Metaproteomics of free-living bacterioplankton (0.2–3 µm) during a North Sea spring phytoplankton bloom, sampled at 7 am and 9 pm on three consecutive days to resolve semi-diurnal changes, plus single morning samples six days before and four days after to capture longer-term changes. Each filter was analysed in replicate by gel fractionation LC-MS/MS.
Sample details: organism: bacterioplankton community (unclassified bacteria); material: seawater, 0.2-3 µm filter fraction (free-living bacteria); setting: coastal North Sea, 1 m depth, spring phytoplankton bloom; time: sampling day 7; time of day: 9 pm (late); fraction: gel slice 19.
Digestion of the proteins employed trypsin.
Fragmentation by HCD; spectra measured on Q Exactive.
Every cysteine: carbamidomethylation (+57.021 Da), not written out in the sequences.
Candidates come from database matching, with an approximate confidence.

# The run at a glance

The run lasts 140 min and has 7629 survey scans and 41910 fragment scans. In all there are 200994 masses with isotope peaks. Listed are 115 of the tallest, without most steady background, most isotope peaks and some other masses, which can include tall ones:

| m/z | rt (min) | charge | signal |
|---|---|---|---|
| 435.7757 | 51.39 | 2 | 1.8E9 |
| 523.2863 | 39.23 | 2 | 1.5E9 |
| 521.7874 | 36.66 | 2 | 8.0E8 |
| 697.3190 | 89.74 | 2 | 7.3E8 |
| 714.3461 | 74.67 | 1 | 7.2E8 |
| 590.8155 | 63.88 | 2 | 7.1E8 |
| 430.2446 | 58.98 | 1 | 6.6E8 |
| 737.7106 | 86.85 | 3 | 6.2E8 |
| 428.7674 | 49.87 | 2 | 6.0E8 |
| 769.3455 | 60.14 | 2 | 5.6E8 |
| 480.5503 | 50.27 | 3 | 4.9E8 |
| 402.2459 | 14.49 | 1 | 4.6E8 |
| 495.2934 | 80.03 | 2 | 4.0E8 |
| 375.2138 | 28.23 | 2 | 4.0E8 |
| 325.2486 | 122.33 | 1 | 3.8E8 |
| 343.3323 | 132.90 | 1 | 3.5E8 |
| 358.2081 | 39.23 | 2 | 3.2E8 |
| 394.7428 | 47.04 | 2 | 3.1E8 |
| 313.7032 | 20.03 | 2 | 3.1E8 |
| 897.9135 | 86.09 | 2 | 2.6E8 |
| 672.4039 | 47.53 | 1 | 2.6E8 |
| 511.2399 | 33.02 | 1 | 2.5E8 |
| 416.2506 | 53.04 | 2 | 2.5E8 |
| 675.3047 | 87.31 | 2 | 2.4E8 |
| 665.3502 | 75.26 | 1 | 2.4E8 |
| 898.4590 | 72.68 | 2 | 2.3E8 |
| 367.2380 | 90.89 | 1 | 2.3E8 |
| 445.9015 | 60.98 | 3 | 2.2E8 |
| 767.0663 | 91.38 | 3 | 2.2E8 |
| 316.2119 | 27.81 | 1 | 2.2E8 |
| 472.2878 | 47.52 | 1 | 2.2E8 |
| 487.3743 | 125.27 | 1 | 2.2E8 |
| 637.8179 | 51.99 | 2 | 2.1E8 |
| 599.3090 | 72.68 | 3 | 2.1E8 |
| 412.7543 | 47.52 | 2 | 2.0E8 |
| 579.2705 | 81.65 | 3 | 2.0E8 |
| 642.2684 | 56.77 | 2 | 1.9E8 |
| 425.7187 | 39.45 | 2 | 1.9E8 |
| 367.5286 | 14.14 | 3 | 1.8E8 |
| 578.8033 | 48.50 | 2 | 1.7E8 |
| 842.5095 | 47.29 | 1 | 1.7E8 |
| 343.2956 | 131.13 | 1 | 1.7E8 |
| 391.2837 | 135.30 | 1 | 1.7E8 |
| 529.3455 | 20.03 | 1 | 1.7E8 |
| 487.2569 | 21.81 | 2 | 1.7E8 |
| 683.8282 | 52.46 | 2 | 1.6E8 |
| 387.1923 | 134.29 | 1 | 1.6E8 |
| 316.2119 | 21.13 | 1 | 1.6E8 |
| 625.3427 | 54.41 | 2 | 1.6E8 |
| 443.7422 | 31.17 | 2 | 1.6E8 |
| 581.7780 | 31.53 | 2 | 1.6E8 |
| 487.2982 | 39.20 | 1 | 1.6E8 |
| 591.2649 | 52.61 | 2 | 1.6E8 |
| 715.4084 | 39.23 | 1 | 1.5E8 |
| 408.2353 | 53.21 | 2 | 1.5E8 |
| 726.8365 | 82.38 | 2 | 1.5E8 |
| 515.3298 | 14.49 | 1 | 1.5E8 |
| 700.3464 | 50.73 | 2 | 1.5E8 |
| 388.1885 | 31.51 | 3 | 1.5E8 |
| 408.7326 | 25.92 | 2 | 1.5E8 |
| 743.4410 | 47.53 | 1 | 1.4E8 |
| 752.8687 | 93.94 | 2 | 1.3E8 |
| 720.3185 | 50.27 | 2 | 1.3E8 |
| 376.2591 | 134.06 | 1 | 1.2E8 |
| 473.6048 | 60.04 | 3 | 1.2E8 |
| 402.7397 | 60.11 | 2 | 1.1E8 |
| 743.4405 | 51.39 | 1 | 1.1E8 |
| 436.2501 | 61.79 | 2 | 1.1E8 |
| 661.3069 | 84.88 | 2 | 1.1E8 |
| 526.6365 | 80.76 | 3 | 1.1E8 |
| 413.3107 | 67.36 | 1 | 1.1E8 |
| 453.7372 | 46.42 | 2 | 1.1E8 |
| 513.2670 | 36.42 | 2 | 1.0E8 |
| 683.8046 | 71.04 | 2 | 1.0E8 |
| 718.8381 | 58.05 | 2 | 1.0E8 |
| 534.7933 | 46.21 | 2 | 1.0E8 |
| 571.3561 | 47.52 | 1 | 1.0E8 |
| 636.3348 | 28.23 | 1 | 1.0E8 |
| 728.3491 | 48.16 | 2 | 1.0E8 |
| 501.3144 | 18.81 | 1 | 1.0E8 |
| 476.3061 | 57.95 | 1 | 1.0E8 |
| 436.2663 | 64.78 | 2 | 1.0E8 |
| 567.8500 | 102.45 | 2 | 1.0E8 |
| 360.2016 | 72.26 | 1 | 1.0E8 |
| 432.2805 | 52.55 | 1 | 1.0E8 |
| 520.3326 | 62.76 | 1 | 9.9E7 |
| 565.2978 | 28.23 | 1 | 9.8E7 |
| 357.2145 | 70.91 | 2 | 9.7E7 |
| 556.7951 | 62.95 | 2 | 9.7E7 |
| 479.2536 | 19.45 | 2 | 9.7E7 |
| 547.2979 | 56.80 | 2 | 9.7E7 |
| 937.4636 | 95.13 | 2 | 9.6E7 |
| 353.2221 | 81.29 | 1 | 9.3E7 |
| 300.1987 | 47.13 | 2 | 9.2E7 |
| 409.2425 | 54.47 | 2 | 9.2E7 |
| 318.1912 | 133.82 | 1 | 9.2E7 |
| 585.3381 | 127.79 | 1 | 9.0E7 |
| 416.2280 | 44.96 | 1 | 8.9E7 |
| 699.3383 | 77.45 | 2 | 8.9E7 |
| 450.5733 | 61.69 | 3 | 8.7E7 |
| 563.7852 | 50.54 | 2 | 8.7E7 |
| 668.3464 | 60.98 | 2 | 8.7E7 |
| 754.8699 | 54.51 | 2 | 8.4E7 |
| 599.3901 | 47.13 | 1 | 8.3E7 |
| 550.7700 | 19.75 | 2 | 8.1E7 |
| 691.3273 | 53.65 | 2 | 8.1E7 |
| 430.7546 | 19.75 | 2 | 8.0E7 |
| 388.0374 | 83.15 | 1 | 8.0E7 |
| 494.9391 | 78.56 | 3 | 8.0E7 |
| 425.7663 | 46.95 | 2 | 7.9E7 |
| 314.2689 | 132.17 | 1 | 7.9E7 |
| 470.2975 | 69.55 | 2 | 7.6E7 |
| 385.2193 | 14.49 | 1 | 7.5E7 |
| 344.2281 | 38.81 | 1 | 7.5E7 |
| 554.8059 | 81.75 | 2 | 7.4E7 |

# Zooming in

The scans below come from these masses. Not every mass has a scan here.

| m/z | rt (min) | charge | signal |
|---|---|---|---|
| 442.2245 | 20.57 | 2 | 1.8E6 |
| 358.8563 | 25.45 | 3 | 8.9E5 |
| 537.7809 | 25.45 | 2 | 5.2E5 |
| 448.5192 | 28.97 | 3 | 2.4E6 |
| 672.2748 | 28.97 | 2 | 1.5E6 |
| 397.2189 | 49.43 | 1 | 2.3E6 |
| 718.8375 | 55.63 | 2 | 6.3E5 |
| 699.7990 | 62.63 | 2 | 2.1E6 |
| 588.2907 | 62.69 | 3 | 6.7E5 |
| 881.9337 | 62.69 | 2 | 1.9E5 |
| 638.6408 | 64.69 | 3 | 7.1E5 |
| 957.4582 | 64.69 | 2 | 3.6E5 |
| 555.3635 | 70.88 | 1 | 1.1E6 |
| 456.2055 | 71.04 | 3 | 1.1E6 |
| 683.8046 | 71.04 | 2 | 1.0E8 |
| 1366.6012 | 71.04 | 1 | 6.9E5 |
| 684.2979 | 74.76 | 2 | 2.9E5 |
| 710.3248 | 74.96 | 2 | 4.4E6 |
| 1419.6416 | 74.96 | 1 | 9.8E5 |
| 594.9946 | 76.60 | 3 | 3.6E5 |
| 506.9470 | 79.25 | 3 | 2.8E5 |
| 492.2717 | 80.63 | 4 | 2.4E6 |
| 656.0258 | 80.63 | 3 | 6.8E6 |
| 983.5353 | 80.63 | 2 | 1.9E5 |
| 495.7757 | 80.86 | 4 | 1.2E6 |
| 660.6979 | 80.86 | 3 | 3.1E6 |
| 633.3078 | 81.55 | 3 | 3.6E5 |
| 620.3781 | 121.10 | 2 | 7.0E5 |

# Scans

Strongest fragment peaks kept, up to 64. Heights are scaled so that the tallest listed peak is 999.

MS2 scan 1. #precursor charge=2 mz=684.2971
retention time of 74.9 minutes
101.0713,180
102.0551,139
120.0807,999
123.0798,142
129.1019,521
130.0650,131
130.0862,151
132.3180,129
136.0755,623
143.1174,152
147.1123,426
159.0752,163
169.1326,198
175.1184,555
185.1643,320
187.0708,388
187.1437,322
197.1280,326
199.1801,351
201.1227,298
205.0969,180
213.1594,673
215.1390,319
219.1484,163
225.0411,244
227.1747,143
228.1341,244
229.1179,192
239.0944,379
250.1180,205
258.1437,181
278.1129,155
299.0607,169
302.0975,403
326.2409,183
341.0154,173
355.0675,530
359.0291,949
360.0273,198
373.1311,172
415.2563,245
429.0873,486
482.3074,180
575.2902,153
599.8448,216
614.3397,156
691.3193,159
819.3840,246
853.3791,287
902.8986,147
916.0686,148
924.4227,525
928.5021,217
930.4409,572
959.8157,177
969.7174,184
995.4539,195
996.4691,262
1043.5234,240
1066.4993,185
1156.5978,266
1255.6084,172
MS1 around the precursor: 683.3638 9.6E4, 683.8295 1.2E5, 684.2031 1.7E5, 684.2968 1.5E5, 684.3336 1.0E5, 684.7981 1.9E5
Best match: AN(+0.98)DAAAYDDWVR, probability 98%
Identified fragments: 136.0755 Y immonium, 159.0752 a2, 175.1184 y1, 187.0708 b2, 302.0975 b3, 373.1311 b4, 575.2902 y4, 853.3791 y6, 924.4227 y7, 995.4539 y8, 1066.4993 y9

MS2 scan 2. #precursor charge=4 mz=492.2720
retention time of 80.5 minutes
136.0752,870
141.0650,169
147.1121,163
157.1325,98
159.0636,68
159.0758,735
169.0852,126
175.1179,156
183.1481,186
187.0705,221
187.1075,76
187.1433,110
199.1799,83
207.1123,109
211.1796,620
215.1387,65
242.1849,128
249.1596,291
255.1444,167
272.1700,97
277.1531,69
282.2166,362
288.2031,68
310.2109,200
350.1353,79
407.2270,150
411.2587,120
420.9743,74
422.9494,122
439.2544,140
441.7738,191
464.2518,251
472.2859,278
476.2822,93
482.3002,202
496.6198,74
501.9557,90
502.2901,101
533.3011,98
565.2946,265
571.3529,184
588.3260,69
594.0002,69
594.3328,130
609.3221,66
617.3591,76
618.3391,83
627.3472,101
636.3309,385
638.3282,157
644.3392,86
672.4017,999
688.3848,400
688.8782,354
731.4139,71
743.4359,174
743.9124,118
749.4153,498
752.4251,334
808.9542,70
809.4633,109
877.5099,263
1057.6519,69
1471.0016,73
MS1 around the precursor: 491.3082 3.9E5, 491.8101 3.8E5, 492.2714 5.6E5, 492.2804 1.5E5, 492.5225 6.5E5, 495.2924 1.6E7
Best match: DAYLKAANELKLATGPYK, probability 99%
Identified fragments: 136.0752 Y immonium, 147.1121 y1, 159.0758 a2, 187.0705 b2, 242.1849 internal LK, 249.1596 internal YL-CO, 277.1531 internal YL, 350.1353 b3, 407.2270 y3, 439.2544 y8^2+, 464.2518 y4, 476.2822 internal AYLK, 501.9557 y14^3+, 502.2901 y14^3+ iso1, 565.2946 y5, 594.0002 y16^3+, 594.3328 y16^3+ iso1, 609.3221 b11^2+, 636.3309 y6, 644.3392 b6-H2O, 688.3848 y13^2+, 731.4139 y7-H2O, 743.9124 y14-NH3^2+, 749.4153 y7, 752.4251 y14^2+, 877.5099 y8

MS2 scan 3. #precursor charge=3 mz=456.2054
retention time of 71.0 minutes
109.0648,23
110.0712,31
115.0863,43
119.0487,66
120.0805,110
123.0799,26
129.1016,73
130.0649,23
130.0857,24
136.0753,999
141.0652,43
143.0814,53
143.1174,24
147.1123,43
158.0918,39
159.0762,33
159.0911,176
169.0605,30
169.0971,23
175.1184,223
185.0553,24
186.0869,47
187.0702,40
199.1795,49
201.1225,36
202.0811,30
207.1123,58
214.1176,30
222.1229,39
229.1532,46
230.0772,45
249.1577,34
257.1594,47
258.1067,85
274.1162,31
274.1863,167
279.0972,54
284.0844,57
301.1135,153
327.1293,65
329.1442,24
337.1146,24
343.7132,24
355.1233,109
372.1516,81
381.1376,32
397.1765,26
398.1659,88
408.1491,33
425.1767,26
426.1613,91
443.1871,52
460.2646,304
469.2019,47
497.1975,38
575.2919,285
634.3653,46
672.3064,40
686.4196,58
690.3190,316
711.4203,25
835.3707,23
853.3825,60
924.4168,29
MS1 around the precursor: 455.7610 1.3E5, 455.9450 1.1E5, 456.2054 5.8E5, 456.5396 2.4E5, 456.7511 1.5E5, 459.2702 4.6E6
Against scan 1, the neutral mass is about 0.99 Da lighter. The peaks in common include scan 1's y1, y4, y6 and y7. Shifted by that mass: that scan's b2 to 186.0869, b3 to 301.1135, b4 to 372.1516.
Best match: ANDAAAYDDWVR, probability 99%
Identified fragments: 115.0863 internal AA-CO, 136.0753 Y immonium, 143.0814 internal AA, 158.0918 a2, 159.0762 internal DA-CO, 159.0911 W immonium, 169.0605 b2-NH3, 175.1184 y1, 186.0869 b2, 187.0702 internal DA, 202.0811 internal ND-CO, 214.1176 internal AAA, 222.1229 y3-NH3^2+, 230.0772 internal ND, 257.1594 y2-NH3, 258.1067 internal DAA, 274.1863 y2, 279.0972 internal YD, 284.0844 b3-NH3, 301.1135 b3, 329.1442 internal DAAA, 355.1233 b4-NH3, 372.1516 b4, 425.1767 b5-H2O, 426.1613 b5-NH3, 443.1871 b5, 460.2646 y3, 497.1975 b6-NH3, 575.2919 y4, 672.3064 y5-H2O, 690.3190 y5, 835.3707 y6-H2O, 853.3825 y6, 924.4168 y7

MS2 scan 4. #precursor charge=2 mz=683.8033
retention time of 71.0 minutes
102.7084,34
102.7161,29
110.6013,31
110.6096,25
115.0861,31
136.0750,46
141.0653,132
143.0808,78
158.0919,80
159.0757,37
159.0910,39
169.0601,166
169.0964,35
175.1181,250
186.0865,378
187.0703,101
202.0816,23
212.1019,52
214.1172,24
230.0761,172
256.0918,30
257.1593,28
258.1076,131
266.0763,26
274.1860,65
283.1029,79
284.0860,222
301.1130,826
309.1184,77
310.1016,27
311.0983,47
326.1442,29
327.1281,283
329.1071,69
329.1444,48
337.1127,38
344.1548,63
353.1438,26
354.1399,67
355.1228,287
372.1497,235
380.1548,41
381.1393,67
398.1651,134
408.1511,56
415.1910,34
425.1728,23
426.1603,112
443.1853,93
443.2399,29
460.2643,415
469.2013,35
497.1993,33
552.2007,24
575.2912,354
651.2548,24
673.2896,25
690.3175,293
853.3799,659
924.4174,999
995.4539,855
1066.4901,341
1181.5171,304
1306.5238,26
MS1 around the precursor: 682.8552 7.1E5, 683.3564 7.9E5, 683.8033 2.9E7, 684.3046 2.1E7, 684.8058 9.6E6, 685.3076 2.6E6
The same neutral mass as scan 3, at another charge and at about the same time. Recurring here: that scan's b5, y1, y2, y3, y4, y5, y6 and y7.
Best match: ANDAAAYDDWVR, probability 99%
Identified fragments: 115.0861 internal AA-CO, 136.0750 Y immonium, 143.0808 internal AA, 158.0919 a2, 159.0757 internal DA-CO, 159.0910 W immonium, 169.0601 b2-NH3, 175.1181 y1, 186.0865 b2, 187.0703 internal DA, 202.0816 internal ND-CO, 214.1172 internal AAA, 230.0761 internal ND, 257.1593 y2-NH3, 258.1076 internal DAA, 274.1860 y2, 283.1029 b3-H2O, 284.0860 b3-NH3, 301.1130 b3, 329.1444 internal DAAA, 344.1548 a4, 354.1399 b4-H2O, 355.1228 b4-NH3, 372.1497 b4, 415.1910 a5, 425.1728 b5-H2O, 426.1603 b5-NH3, 443.1853 b5, 443.2399 y3-NH3, 460.2643 y3, 497.1993 b6-NH3, 575.2912 y4, 673.2896 y5-NH3, 690.3175 y5, 853.3799 y6, 924.4174 y7, 995.4539 y8, 1066.4901 y9, 1181.5171 y10

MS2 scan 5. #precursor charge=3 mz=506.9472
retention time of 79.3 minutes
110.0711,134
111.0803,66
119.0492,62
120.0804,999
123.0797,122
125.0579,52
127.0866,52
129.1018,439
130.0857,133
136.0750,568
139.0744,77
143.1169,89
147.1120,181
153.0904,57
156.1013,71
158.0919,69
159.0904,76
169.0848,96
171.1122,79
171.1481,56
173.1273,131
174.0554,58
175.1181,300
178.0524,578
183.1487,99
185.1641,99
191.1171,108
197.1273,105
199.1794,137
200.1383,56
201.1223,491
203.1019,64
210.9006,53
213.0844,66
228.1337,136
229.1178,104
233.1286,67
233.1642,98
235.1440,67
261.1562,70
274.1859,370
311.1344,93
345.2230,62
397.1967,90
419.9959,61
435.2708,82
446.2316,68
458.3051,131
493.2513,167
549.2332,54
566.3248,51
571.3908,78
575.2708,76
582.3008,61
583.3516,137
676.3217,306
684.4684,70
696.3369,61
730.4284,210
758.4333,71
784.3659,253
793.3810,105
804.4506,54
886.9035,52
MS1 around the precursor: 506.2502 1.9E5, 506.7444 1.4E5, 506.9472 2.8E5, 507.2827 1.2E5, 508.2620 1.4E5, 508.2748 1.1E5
Best match: KGVAINFLTEGDVR, probability 99%
Identified fragments: 120.0804 F immonium, 158.0919 y1-NH3, 175.1181 y1, 228.1337 internal GVA, 274.1859 y2, 446.2316 y4, 566.3248 b6-NH3, 575.2708 y5, 582.3008 y10^2+, 583.3516 b6, 676.3217 y6, 730.4284 b7

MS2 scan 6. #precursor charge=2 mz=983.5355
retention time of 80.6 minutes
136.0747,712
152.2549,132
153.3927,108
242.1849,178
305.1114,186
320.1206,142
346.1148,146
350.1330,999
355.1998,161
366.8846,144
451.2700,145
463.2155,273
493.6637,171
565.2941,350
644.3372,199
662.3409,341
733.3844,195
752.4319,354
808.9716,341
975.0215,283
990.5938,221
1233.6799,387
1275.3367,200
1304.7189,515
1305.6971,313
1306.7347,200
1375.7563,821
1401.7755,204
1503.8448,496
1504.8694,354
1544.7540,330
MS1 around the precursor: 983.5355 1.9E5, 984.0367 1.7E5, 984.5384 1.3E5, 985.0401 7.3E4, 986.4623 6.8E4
The same neutral mass as scan 2, in a different charge state and at about the same time. Recurring here: scan 2's b3, y5 and y14^2+.
Best match: DAYLKAANELKLATGPYK, probability 90%
Identified fragments: 136.0747 Y immonium, 242.1849 internal LK, 350.1330 b3, 463.2155 b4, 565.2941 y5, 644.3372 b6-H2O, 662.3409 b6, 733.3844 b7, 752.4319 y14^2+, 808.9716 y15^2+, 975.0215 p-NH3^2+, 990.5938 y9, 1233.6799 y11, 1304.7189 y12, 1375.7563 y13, 1401.7755 b13, 1503.8448 y14

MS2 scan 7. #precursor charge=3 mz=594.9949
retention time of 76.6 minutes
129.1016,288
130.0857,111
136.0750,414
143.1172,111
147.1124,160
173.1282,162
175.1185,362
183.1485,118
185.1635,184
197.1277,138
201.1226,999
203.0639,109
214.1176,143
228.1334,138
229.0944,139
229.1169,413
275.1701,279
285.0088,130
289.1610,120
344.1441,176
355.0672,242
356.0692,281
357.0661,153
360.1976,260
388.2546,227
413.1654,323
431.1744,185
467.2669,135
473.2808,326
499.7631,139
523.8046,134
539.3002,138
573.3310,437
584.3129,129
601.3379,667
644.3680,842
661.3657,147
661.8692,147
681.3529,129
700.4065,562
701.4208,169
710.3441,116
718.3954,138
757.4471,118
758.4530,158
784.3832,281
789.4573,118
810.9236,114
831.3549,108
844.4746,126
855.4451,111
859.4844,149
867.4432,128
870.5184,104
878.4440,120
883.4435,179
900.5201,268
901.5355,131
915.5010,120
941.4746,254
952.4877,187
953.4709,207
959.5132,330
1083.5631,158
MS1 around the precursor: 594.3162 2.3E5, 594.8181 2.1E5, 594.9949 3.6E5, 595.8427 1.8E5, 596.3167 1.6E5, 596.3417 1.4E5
Best match: NKPLSEDVSLVQLANR, probability 99%
Identified fragments: 175.1185 y1, 289.1610 y2, 344.1441 internal EDV, 360.1976 y3, 431.1744 internal SEDV, 473.2808 y4, 584.3129 y5-NH3, 601.3379 y5, 700.4065 y6, 784.3832 b7, 883.4435 b8, 900.5201 y8, 1083.5631 b10

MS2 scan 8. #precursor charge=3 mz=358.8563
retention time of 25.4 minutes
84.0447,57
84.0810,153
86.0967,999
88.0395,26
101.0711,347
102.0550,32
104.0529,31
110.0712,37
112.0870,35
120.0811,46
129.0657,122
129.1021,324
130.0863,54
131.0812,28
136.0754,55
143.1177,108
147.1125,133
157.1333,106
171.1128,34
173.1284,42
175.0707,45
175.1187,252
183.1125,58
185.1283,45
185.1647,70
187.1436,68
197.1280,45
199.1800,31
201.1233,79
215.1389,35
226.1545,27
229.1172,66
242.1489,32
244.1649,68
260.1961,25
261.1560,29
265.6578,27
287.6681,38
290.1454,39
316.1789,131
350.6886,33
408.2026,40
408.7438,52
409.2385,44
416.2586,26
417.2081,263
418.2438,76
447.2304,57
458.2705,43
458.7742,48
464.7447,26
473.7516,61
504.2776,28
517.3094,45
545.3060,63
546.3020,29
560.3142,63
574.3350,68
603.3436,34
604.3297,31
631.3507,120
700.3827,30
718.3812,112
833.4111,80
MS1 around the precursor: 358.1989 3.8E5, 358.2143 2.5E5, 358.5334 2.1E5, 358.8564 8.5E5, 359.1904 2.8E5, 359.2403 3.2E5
Best match: GALDSGGVKDR, probability 99%
Identified fragments: 84.0810 K-NH3 immonium, 86.0967 L/I immonium, 88.0395 D immonium, 101.0711 a2, 112.0870 R-NH3 immonium, 129.0657 b2, 157.1333 internal AL-CO, 175.1187 y1, 185.1283 internal AL, 201.1233 internal LD-CO, 229.1172 internal LD, 242.1489 b3, 287.6681 y5^2+, 290.1454 y2, 316.1789 y6^2+, 350.6886 y7-H2O^2+, 408.2026 y8-H2O^2+, 417.2081 y8^2+, 418.2438 y3, 464.7447 y9-H2O^2+, 473.7516 y9^2+, 517.3094 y4, 574.3350 y5, 631.3507 y6, 718.3812 y7, 833.4111 y8

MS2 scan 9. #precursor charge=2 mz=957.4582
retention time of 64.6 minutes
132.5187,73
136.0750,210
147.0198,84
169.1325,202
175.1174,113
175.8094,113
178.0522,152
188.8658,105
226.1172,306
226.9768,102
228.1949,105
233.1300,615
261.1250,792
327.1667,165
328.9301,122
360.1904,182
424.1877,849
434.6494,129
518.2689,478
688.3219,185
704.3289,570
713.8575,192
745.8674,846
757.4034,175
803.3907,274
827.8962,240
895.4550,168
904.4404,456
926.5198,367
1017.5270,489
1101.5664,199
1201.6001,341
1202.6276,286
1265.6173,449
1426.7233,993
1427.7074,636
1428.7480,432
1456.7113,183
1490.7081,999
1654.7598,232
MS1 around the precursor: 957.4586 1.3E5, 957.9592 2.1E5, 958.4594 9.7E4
Best match: M(+15.99)IYPQTM(+15.99)LTVADNTGAR, probability 99%
Identified fragments: 136.0750 Y immonium, 175.1174 y1, 226.1172 internal PQ, 233.1300 a2, 261.1250 b2, 327.1667 internal PQT, 360.1904 b3-CH4SO, 424.1877 b3, 518.2689 y5, 688.3219 y13-H2O^2+, 704.3289 y7, 745.8674 y14^2+, 803.3907 y8, 904.4404 y9, 1017.5270 y10, 1265.6173 y12, 1426.7233 y14-CH4SO, 1490.7081 y14

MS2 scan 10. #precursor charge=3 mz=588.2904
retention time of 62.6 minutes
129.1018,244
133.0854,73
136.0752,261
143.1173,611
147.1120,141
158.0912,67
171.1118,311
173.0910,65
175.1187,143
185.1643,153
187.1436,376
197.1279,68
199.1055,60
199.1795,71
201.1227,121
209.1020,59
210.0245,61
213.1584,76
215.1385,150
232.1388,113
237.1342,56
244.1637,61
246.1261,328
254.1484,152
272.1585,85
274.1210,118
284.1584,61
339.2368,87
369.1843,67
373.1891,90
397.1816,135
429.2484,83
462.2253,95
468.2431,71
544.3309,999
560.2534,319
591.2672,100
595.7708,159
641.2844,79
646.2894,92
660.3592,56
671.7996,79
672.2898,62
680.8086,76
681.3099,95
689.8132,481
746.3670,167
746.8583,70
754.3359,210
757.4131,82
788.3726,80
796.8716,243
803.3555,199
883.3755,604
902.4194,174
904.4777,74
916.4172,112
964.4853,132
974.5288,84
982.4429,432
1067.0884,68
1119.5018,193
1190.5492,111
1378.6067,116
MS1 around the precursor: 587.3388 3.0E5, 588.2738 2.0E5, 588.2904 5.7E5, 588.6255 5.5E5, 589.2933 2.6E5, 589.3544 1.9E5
Best match: GITISTAHVEYETDAR, probability 99%
Identified fragments: 136.0752 Y immonium, 143.1173 a2, 158.0912 y1-NH3, 171.1118 b2, 173.0910 internal TA, 175.1187 y1, 187.1436 internal IT-CO, 197.1279 internal IT-H2O, 201.1227 internal IS, 209.1020 internal AH, 215.1385 internal IT, 237.1342 internal HV, 244.1637 a3, 254.1484 b3-H2O, 272.1585 b3, 397.1816 internal STAH, 462.2253 y4, 560.2534 y9^2+, 591.2672 y5, 595.7708 y10^2+, 646.2894 y11^2+, 680.8086 y12-H2O^2+, 681.3099 y12-NH3^2+, 689.8132 y12^2+, 746.3670 y13^2+, 754.3359 y6, 788.3726 y14-NH3^2+, 796.8716 y14^2+, 883.3755 y7, 982.4429 y8, 1119.5018 y9, 1190.5492 y10, 1378.6067 y12

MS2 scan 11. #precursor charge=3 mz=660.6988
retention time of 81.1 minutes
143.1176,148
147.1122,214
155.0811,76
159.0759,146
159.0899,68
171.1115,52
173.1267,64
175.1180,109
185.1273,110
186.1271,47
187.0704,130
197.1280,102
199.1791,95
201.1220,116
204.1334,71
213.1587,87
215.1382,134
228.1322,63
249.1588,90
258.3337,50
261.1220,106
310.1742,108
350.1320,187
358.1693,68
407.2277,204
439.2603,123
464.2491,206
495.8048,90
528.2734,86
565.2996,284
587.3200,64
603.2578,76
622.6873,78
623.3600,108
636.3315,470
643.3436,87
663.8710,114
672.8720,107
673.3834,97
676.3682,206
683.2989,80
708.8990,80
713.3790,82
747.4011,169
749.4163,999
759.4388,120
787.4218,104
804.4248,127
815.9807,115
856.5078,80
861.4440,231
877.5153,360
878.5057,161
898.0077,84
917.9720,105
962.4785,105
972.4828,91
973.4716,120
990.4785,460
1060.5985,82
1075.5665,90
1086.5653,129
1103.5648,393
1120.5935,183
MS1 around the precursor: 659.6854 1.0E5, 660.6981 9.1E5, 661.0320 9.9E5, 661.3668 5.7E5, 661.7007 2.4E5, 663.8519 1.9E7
Compared with scan 2, this peptide measures about 14.02 Da heavier. Shared peaks include that scan's y1, y3, y4, y5, y6, y7, y8 and y8^2+. Shifted by that mass, divided by the ion's charge: that scan's y14^2+ to 759.4388.
Best match: DAYLK(+14.02)AANELKLATGPYK, probability 90%
Identified fragments: 147.1122 y1, 155.0811 internal GP, 159.0759 a2, 185.1273 internal LA, 187.0704 b2, 261.1220 internal PY, 310.1742 y2, 350.1320 b3, 407.2277 y3, 439.2603 y8^2+, 464.2491 y4, 495.8048 y9^2+, 565.2996 y5, 587.3200 b5-H2O, 636.3315 y6, 663.8710 b12-H2O^2+, 672.8720 b12^2+, 676.3682 b6, 747.4011 b7, 749.4163 y7, 759.4388 y14^2+, 787.4218 b15^2+, 815.9807 y15^2+, 861.4440 b8, 877.5153 y8, 972.4828 b9-H2O, 973.4716 b9-NH3, 990.4785 b9, 1086.5653 b10-NH3, 1103.5648 b10

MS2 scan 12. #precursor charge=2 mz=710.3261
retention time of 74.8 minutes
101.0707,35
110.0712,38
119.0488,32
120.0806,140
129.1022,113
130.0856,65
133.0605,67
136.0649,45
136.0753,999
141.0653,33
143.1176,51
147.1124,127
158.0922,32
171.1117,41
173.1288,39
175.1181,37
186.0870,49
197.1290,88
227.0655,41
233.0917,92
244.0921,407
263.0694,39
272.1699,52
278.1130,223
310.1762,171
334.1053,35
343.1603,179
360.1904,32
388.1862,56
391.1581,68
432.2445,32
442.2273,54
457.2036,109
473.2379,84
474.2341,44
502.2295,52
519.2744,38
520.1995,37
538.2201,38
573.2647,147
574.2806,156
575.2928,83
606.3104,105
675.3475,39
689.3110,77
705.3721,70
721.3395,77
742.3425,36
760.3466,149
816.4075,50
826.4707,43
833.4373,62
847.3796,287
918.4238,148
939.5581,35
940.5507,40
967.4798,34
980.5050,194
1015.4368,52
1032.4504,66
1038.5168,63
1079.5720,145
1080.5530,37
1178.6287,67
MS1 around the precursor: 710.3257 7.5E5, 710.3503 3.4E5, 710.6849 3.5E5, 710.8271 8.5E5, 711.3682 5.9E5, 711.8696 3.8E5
Best match: (-17.03)-QLYNASADTYYK, probability 99%
Identified fragments: 101.0707 Q immonium, 129.1022 y1-H2O, 130.0856 y1-NH3, 136.0753 Y immonium, 147.1124 y1, 158.0922 internal NA-CO, 186.0870 internal NA, 197.1290 a2, 278.1130 internal YN, 310.1762 y2, 360.1904 a3, 388.1862 b3, 473.2379 y3, 474.2341 a4, 502.2295 b4, 573.2647 b5, 574.2806 y4, 689.3110 y5, 742.3425 y6-H2O, 760.3466 y6, 847.3796 y7, 918.4238 y8, 1015.4368 y9-NH3, 1032.4504 y9

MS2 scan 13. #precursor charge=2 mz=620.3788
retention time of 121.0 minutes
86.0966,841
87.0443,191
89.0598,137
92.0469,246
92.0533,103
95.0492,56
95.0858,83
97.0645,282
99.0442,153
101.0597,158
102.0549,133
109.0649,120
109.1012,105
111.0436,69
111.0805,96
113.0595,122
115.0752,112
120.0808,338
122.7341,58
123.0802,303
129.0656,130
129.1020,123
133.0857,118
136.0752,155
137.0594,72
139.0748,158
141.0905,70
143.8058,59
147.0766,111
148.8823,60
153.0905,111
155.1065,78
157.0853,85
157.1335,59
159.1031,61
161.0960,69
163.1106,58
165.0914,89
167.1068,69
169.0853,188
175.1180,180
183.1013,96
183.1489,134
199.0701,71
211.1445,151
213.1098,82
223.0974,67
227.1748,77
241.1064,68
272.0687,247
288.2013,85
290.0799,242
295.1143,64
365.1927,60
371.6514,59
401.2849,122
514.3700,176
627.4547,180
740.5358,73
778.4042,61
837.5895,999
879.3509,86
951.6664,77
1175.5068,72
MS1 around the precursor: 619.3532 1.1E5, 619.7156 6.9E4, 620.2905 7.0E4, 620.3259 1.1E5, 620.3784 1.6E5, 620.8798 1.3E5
Best match: ECIPLLLLIR, probability 99%
Identified fragments: 86.0966 L/I immonium, 102.0549 a1, 175.1180 y1, 272.0687 b2-H2O, 288.2013 y2, 290.0799 b2, 401.2849 y3, 514.3700 y4, 627.4547 y5, 740.5358 y6, 837.5895 y7

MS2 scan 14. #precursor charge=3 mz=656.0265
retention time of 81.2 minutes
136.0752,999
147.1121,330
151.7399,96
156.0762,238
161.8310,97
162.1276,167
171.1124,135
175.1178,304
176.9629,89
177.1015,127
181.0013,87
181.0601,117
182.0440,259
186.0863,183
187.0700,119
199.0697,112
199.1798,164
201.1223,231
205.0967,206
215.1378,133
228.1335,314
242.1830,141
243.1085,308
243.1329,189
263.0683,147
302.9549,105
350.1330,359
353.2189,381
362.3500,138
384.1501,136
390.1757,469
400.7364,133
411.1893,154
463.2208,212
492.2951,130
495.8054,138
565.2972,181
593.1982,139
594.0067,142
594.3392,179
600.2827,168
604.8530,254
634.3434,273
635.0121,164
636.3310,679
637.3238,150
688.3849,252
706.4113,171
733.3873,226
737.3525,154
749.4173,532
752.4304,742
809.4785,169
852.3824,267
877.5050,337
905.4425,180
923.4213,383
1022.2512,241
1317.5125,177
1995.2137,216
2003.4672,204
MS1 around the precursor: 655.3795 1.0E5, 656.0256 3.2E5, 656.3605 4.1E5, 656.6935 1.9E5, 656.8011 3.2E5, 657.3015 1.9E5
The same neutral mass as scan 2, in a different charge state. Recurring here: scan 2's y1, y5, y6, y7, y8, y13^2+, y14^2+ and y16^3+.
Best match: DAYLKAANELKLATGPYK, probability 99%
Identified fragments: 136.0752 Y immonium, 147.1121 y1, 187.0700 b2, 350.1330 b3, 463.2208 b4, 495.8054 y9^2+, 565.2972 y5, 594.0067 y16^3+, 594.3392 y16^3+ iso1, 636.3310 y6, 688.3849 y13^2+, 733.3873 b7, 749.4173 y7, 752.4304 y14^2+, 877.5050 y8

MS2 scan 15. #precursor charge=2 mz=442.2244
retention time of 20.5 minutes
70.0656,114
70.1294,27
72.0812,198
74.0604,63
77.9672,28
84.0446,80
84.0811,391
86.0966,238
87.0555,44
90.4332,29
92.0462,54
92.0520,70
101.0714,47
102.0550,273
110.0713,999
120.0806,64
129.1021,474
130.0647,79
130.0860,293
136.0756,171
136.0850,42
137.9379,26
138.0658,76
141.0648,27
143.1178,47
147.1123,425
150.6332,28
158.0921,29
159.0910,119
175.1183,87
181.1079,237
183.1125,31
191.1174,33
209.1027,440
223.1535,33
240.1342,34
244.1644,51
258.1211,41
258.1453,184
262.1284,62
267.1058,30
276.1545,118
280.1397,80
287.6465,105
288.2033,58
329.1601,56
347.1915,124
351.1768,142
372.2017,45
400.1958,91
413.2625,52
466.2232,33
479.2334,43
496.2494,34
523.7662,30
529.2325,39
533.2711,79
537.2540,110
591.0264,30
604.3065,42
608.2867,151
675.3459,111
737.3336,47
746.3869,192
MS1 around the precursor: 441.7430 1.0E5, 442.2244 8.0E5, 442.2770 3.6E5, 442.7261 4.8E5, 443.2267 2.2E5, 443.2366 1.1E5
Best match: HAAAWAEK, probability 99%
Identified fragments: 84.0446 E-H2O immonium, 84.0811 K-NH3 immonium, 102.0550 E immonium, 110.0713 H immonium, 129.1021 y1-H2O, 130.0860 y1-NH3, 147.1123 y1, 159.0910 W immonium, 181.1079 a2, 209.1027 b2, 258.1211 internal AW, 258.1453 y2-H2O, 262.1284 b3-H2O, 276.1545 y2, 280.1397 b3, 329.1601 internal AAW, 347.1915 y3, 351.1768 b4, 400.1958 internal AAAW, 533.2711 y4, 537.2540 b5, 604.3065 y5, 608.2867 b6, 675.3459 y6, 737.3336 b7, 746.3869 y7

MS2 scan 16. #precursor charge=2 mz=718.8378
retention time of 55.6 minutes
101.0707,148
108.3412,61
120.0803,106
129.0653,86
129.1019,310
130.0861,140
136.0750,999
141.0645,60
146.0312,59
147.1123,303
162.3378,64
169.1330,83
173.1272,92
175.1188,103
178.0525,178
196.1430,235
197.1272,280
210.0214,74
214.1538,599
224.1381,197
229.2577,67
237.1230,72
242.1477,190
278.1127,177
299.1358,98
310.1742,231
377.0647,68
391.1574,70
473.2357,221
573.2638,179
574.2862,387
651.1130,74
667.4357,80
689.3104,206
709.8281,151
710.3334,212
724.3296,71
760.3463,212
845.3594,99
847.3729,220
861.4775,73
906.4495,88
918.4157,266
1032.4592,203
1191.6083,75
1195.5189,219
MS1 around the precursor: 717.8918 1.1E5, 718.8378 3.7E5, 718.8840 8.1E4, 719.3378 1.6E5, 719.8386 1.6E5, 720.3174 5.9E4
Relative to scan 12, this peptide measures about 17.02 Da heavier. The peaks in common include that scan's y2, y3, y4, y5, y6, y7, y8 and y9.
Best match: QLYNASADTYYK, probability 99%
Identified fragments: 101.0707 a1, 129.1019 y1-H2O, 130.0861 y1-NH3, 136.0750 Y immonium, 147.1123 y1, 214.1538 a2, 224.1381 b2-H2O, 242.1477 b2, 278.1127 internal YN, 310.1742 y2, 473.2357 y3, 573.2638 b5-NH3, 574.2862 y4, 689.3104 y5, 709.8281 p-H2O^2+, 710.3334 p-H2O^2+ iso1, 760.3463 y6, 847.3729 y7, 918.4157 y8, 1032.4592 y9, 1195.5189 y10

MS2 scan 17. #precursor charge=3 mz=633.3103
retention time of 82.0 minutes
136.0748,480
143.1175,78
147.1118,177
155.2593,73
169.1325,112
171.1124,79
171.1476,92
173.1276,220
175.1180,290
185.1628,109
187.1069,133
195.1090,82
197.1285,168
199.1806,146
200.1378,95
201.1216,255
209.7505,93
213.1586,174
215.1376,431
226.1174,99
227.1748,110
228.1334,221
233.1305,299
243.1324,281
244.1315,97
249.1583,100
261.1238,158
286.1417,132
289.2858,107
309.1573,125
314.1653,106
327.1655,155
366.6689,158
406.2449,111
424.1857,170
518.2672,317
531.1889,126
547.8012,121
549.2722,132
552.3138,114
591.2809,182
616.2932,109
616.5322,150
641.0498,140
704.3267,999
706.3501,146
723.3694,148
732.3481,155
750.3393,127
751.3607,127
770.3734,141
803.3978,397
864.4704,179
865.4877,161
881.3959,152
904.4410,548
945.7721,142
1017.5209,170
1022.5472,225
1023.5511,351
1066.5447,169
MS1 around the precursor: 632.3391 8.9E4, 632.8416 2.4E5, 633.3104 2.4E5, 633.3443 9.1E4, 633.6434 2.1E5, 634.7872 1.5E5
Relative to scan 9, this peptide measures about 15.99 Da lighter. The peaks in common include scan 9's b2, b3, y1, y5, y7, y8, y9 and y10.
Best match: M(+15.99)IYPQTMLTVADNTGAR, probability 99%
Identified fragments: 136.0748 Y immonium, 175.1180 y1, 197.1285 b2-CH4SO, 233.1305 a2, 261.1238 b2, 327.1655 internal PQT, 424.1857 b3, 518.2672 y5, 616.2932 y12-H2O^2+, 704.3267 y7, 732.3481 b6-H2O, 750.3393 b6, 803.3978 y8, 881.3959 b7, 904.4410 y9, 1017.5209 y10

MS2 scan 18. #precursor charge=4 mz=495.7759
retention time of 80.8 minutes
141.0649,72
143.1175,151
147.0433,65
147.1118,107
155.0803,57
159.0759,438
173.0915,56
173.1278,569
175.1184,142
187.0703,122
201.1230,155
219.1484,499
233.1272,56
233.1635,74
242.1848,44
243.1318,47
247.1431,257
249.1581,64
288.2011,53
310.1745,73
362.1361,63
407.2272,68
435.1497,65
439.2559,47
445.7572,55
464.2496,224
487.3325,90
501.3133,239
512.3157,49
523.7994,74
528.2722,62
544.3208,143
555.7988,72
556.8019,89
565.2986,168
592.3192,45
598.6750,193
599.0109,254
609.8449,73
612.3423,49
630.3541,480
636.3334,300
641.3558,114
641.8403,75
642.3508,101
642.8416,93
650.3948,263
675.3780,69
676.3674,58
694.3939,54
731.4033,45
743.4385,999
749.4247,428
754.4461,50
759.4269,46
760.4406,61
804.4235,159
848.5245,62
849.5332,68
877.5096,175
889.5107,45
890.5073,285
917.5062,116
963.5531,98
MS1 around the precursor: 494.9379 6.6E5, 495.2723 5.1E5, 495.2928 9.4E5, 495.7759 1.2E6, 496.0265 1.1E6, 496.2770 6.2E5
Best match: DAYLK(+14.02)AANELKLATGPYK, probability 50%; else DAYLKAANE(+14.02)LKLATGPYK, probability 25%; else D(+14.02)AYLKAANELKLATGPYK, probability 10%
Identified fragments, taking the likeliest candidate: 147.1118 y1, 159.0759 a2, 187.0703 b2, 310.1745 y2, 407.2272 y3, 439.2559 y8^2+, 464.2496 y4, 544.3208 y15^3+, 565.2986 y5, 598.6750 y16^3+, 599.0109 y16^3+ iso1, 636.3334 y6, 676.3674 b6, 731.4033 y7-H2O, 749.4247 y7, 759.4269 y14^2+, 877.5096 y8

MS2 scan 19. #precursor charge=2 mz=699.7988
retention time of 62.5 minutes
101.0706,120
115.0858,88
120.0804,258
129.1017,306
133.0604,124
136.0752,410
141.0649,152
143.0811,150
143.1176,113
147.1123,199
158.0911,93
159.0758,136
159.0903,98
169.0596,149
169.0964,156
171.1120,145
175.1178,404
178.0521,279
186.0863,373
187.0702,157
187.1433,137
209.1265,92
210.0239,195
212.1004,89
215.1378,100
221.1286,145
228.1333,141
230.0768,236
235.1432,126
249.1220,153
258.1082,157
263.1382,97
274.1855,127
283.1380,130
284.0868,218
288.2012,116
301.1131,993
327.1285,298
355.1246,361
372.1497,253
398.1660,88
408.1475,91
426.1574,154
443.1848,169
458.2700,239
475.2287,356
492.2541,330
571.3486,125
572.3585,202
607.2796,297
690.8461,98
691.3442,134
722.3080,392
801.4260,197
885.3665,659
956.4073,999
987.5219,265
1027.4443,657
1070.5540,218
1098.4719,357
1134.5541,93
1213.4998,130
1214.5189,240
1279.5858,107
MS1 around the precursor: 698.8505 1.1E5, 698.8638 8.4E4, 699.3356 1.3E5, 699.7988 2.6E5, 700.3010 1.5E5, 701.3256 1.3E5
Compared with scan 3, the neutral mass is about 31.99 Da heavier. Recurring here: that scan's b2, b3, b4, b5, y1 and y2. Shifted by that mass: scan 3's y3 to 492.2541, y4 to 607.2796, y5 to 722.3080, y6 to 885.3665, y7 to 956.4073.
Best match: ANDAAAYDDW(+31.99)VR, probability 90%
Identified fragments: 115.0858 internal AA-CO, 136.0752 Y immonium, 143.0811 internal AA, 158.0911 a2, 159.0758 internal DA-CO, 159.0903 W immonium, 169.0596 b2-NH3, 175.1178 y1, 186.0863 b2, 187.0702 internal DA, 230.0768 internal ND, 258.1082 internal DAA, 274.1855 y2, 284.0868 b3-NH3, 301.1131 b3, 355.1246 b4-NH3, 372.1497 b4, 426.1574 b5-NH3, 443.1848 b5, 475.2287 y3-NH3, 492.2541 y3, 607.2796 y4, 722.3080 y5, 885.3665 y6, 956.4073 y7, 1027.4443 y8, 1098.4719 y9, 1213.4998 y10

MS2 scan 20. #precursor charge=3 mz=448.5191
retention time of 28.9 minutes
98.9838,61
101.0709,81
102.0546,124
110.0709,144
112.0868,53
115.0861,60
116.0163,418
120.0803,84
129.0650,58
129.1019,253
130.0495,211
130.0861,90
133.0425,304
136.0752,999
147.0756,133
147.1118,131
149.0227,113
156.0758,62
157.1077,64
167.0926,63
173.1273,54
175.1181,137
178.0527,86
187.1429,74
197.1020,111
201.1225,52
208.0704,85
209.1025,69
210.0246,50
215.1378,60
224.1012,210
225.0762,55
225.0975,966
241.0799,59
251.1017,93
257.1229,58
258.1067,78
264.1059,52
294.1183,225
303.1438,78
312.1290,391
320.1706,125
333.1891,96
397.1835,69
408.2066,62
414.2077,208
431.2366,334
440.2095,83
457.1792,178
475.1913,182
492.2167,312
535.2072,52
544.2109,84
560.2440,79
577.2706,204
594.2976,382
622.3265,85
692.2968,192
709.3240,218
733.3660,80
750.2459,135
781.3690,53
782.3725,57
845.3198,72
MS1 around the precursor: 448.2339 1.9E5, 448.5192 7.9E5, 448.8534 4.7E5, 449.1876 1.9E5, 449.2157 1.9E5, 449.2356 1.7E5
Best match: SHSYCDYRQQ, probability 99%
Identified fragments: 101.0709 Q immonium, 110.0709 H immonium, 112.0868 R-NH3 immonium, 129.0650 y1-H2O, 130.0495 y1-NH3, 133.0425 C(cam) immonium, 136.0752 Y immonium, 147.0756 y1, 197.1020 a2, 225.0975 b2, 251.1017 internal SY, 257.1229 y2-H2O, 258.1067 y2-NH3, 294.1183 b3-H2O, 312.1290 b3, 320.1706 internal YR, 414.2077 y3-NH3, 431.2366 y3, 457.1792 b4-H2O, 475.1913 b4, 535.2072 b8^2+, 577.2706 y4-NH3, 594.2976 y4, 692.2968 y5-NH3, 709.3240 y5, 750.2459 b6

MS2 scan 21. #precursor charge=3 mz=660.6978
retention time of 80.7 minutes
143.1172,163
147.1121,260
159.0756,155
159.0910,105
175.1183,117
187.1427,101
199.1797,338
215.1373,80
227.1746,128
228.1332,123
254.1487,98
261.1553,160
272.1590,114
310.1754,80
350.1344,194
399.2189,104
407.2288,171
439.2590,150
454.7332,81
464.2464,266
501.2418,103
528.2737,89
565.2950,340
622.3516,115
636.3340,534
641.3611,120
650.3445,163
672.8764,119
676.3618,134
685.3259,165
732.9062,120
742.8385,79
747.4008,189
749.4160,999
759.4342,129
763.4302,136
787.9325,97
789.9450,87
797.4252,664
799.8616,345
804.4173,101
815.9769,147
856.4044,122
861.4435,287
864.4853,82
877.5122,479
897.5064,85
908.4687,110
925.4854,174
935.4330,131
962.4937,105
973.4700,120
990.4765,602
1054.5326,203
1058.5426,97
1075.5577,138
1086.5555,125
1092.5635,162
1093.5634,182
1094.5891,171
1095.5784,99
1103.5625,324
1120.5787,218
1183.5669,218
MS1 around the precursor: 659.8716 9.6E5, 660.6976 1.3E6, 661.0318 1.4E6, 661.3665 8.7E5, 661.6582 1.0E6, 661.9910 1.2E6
The same precursor as scan 11 and at about the same time. Shared peaks include that scan's y4, y5, y6, y7, y8, y8^2+, y14^2+ and y15^2+.
Best match: DAYLK(+14.02)AANELKLATGPYK, probability 85%
Identified fragments: 147.1121 y1, 159.0756 a2, 310.1754 y2, 350.1344 b3, 407.2288 y3, 439.2590 y8^2+, 464.2464 y4, 565.2950 y5, 622.3516 y17^3+, 636.3340 y6, 672.8764 b12^2+, 676.3618 b6, 747.4008 b7, 749.4160 y7, 759.4342 y14^2+, 815.9769 y15^2+, 861.4435 b8, 877.5122 y8, 897.5064 y16^2+, 962.4937 a9, 990.4765 b9, 1103.5625 b10

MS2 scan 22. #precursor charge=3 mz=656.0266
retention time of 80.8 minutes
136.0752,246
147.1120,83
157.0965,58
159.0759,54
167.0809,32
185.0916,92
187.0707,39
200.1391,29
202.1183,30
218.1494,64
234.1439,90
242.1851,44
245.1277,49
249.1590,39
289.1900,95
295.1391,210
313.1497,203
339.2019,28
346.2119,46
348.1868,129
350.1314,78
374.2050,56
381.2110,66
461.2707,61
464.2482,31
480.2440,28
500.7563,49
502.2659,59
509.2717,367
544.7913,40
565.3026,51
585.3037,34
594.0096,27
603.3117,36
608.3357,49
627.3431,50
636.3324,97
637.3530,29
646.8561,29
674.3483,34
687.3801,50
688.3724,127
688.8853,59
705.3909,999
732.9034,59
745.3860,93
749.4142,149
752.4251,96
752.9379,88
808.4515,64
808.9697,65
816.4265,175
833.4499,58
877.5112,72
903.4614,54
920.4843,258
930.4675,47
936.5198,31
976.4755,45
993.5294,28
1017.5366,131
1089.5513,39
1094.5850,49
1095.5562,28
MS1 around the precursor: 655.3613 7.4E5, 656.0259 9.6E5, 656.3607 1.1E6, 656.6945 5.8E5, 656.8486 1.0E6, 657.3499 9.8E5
Same precursor as scan 14 and at about the same time. Recurring here: scan 14's b2, b3, y1, y6, y7, y8, y13^2+ and y14^2+.
Best match: DAYLKAANELKLATGPYK, probability 99%
Identified fragments: 136.0752 Y immonium, 147.1120 y1, 159.0759 a2, 187.0707 b2, 350.1314 b3, 464.2482 y4, 608.3357 y11-H2O^2+, 636.3324 y6, 688.3724 y13^2+, 749.4142 y7, 752.4251 y14^2+, 808.9697 y15^2+, 877.5112 y8, 976.4755 b9, 1089.5513 b10

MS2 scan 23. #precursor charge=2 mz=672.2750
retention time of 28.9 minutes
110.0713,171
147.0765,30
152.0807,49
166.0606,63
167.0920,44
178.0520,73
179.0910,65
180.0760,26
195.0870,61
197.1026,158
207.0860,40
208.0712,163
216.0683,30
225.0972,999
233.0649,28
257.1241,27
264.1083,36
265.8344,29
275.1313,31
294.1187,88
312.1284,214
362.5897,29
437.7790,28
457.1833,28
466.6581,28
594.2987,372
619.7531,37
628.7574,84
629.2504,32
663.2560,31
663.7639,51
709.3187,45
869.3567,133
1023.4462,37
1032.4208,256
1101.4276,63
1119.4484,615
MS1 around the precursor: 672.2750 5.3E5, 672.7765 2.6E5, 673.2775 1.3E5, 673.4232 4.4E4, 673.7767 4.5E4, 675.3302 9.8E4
Same neutral mass as scan 20, at another charge and at about the same time. The peaks in common include scan 20's b2, b3, y1, y4 and y5.
Best match: SHSYCDYRQQ, probability 99%
Identified fragments: 110.0713 H immonium, 147.0765 y1, 197.1026 a2, 207.0860 b2-H2O, 225.0972 b2, 257.1241 y2-H2O, 275.1313 y2, 294.1187 b3-H2O, 312.1284 b3, 457.1833 b4-H2O, 594.2987 y4, 619.7531 y9-H2O^2+, 628.7574 y9^2+, 663.7639 p-NH3^2+, 709.3187 y5, 869.3567 y6, 1032.4208 y7, 1101.4276 y8-H2O, 1119.4484 y8

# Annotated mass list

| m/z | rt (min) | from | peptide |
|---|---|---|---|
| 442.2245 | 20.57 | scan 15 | HAAAWAEK |
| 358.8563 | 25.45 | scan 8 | GALDSGGVKDR |
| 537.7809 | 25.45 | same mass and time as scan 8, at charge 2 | GALDSGGVKDR |
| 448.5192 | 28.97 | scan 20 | SHSYCDYRQQ |
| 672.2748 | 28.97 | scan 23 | SHSYCDYRQQ |
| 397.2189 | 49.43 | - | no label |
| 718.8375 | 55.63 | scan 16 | QLYNASADTYYK |
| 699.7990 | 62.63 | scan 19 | ANDAAAYDDW(+31.99)VR |
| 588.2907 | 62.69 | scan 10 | GITISTAHVEYETDAR |
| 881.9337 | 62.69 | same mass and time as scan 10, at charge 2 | GITISTAHVEYETDAR |
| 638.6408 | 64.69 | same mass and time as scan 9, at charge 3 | M(+15.99)IYPQTM(+15.99)LTVADNTGAR |
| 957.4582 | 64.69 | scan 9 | M(+15.99)IYPQTM(+15.99)LTVADNTGAR |
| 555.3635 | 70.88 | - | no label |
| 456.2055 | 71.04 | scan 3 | ANDAAAYDDWVR |
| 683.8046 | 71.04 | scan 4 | ANDAAAYDDWVR |
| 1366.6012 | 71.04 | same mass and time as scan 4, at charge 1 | ANDAAAYDDWVR |
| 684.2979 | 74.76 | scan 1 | AN(+0.98)DAAAYDDWVR |
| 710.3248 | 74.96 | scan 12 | (-17.03)-QLYNASADTYYK |
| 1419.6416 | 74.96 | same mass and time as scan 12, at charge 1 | (-17.03)-QLYNASADTYYK |
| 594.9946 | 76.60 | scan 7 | NKPLSEDVSLVQLANR |
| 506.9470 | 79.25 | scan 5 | KGVAINFLTEGDVR |
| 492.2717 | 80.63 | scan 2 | DAYLKAANELKLATGPYK |
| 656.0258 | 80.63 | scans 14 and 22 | DAYLKAANELKLATGPYK |
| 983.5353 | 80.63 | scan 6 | DAYLKAANELKLATGPYK |
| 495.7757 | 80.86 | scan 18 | DAYLK(+14.02)AANELKLATGPYK (site uncertain) |
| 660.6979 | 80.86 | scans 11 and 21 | DAYLK(+14.02)AANELKLATGPYK |
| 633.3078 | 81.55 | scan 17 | M(+15.99)IYPQTMLTVADNTGAR |
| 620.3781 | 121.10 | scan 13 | ECIPLLLLIR |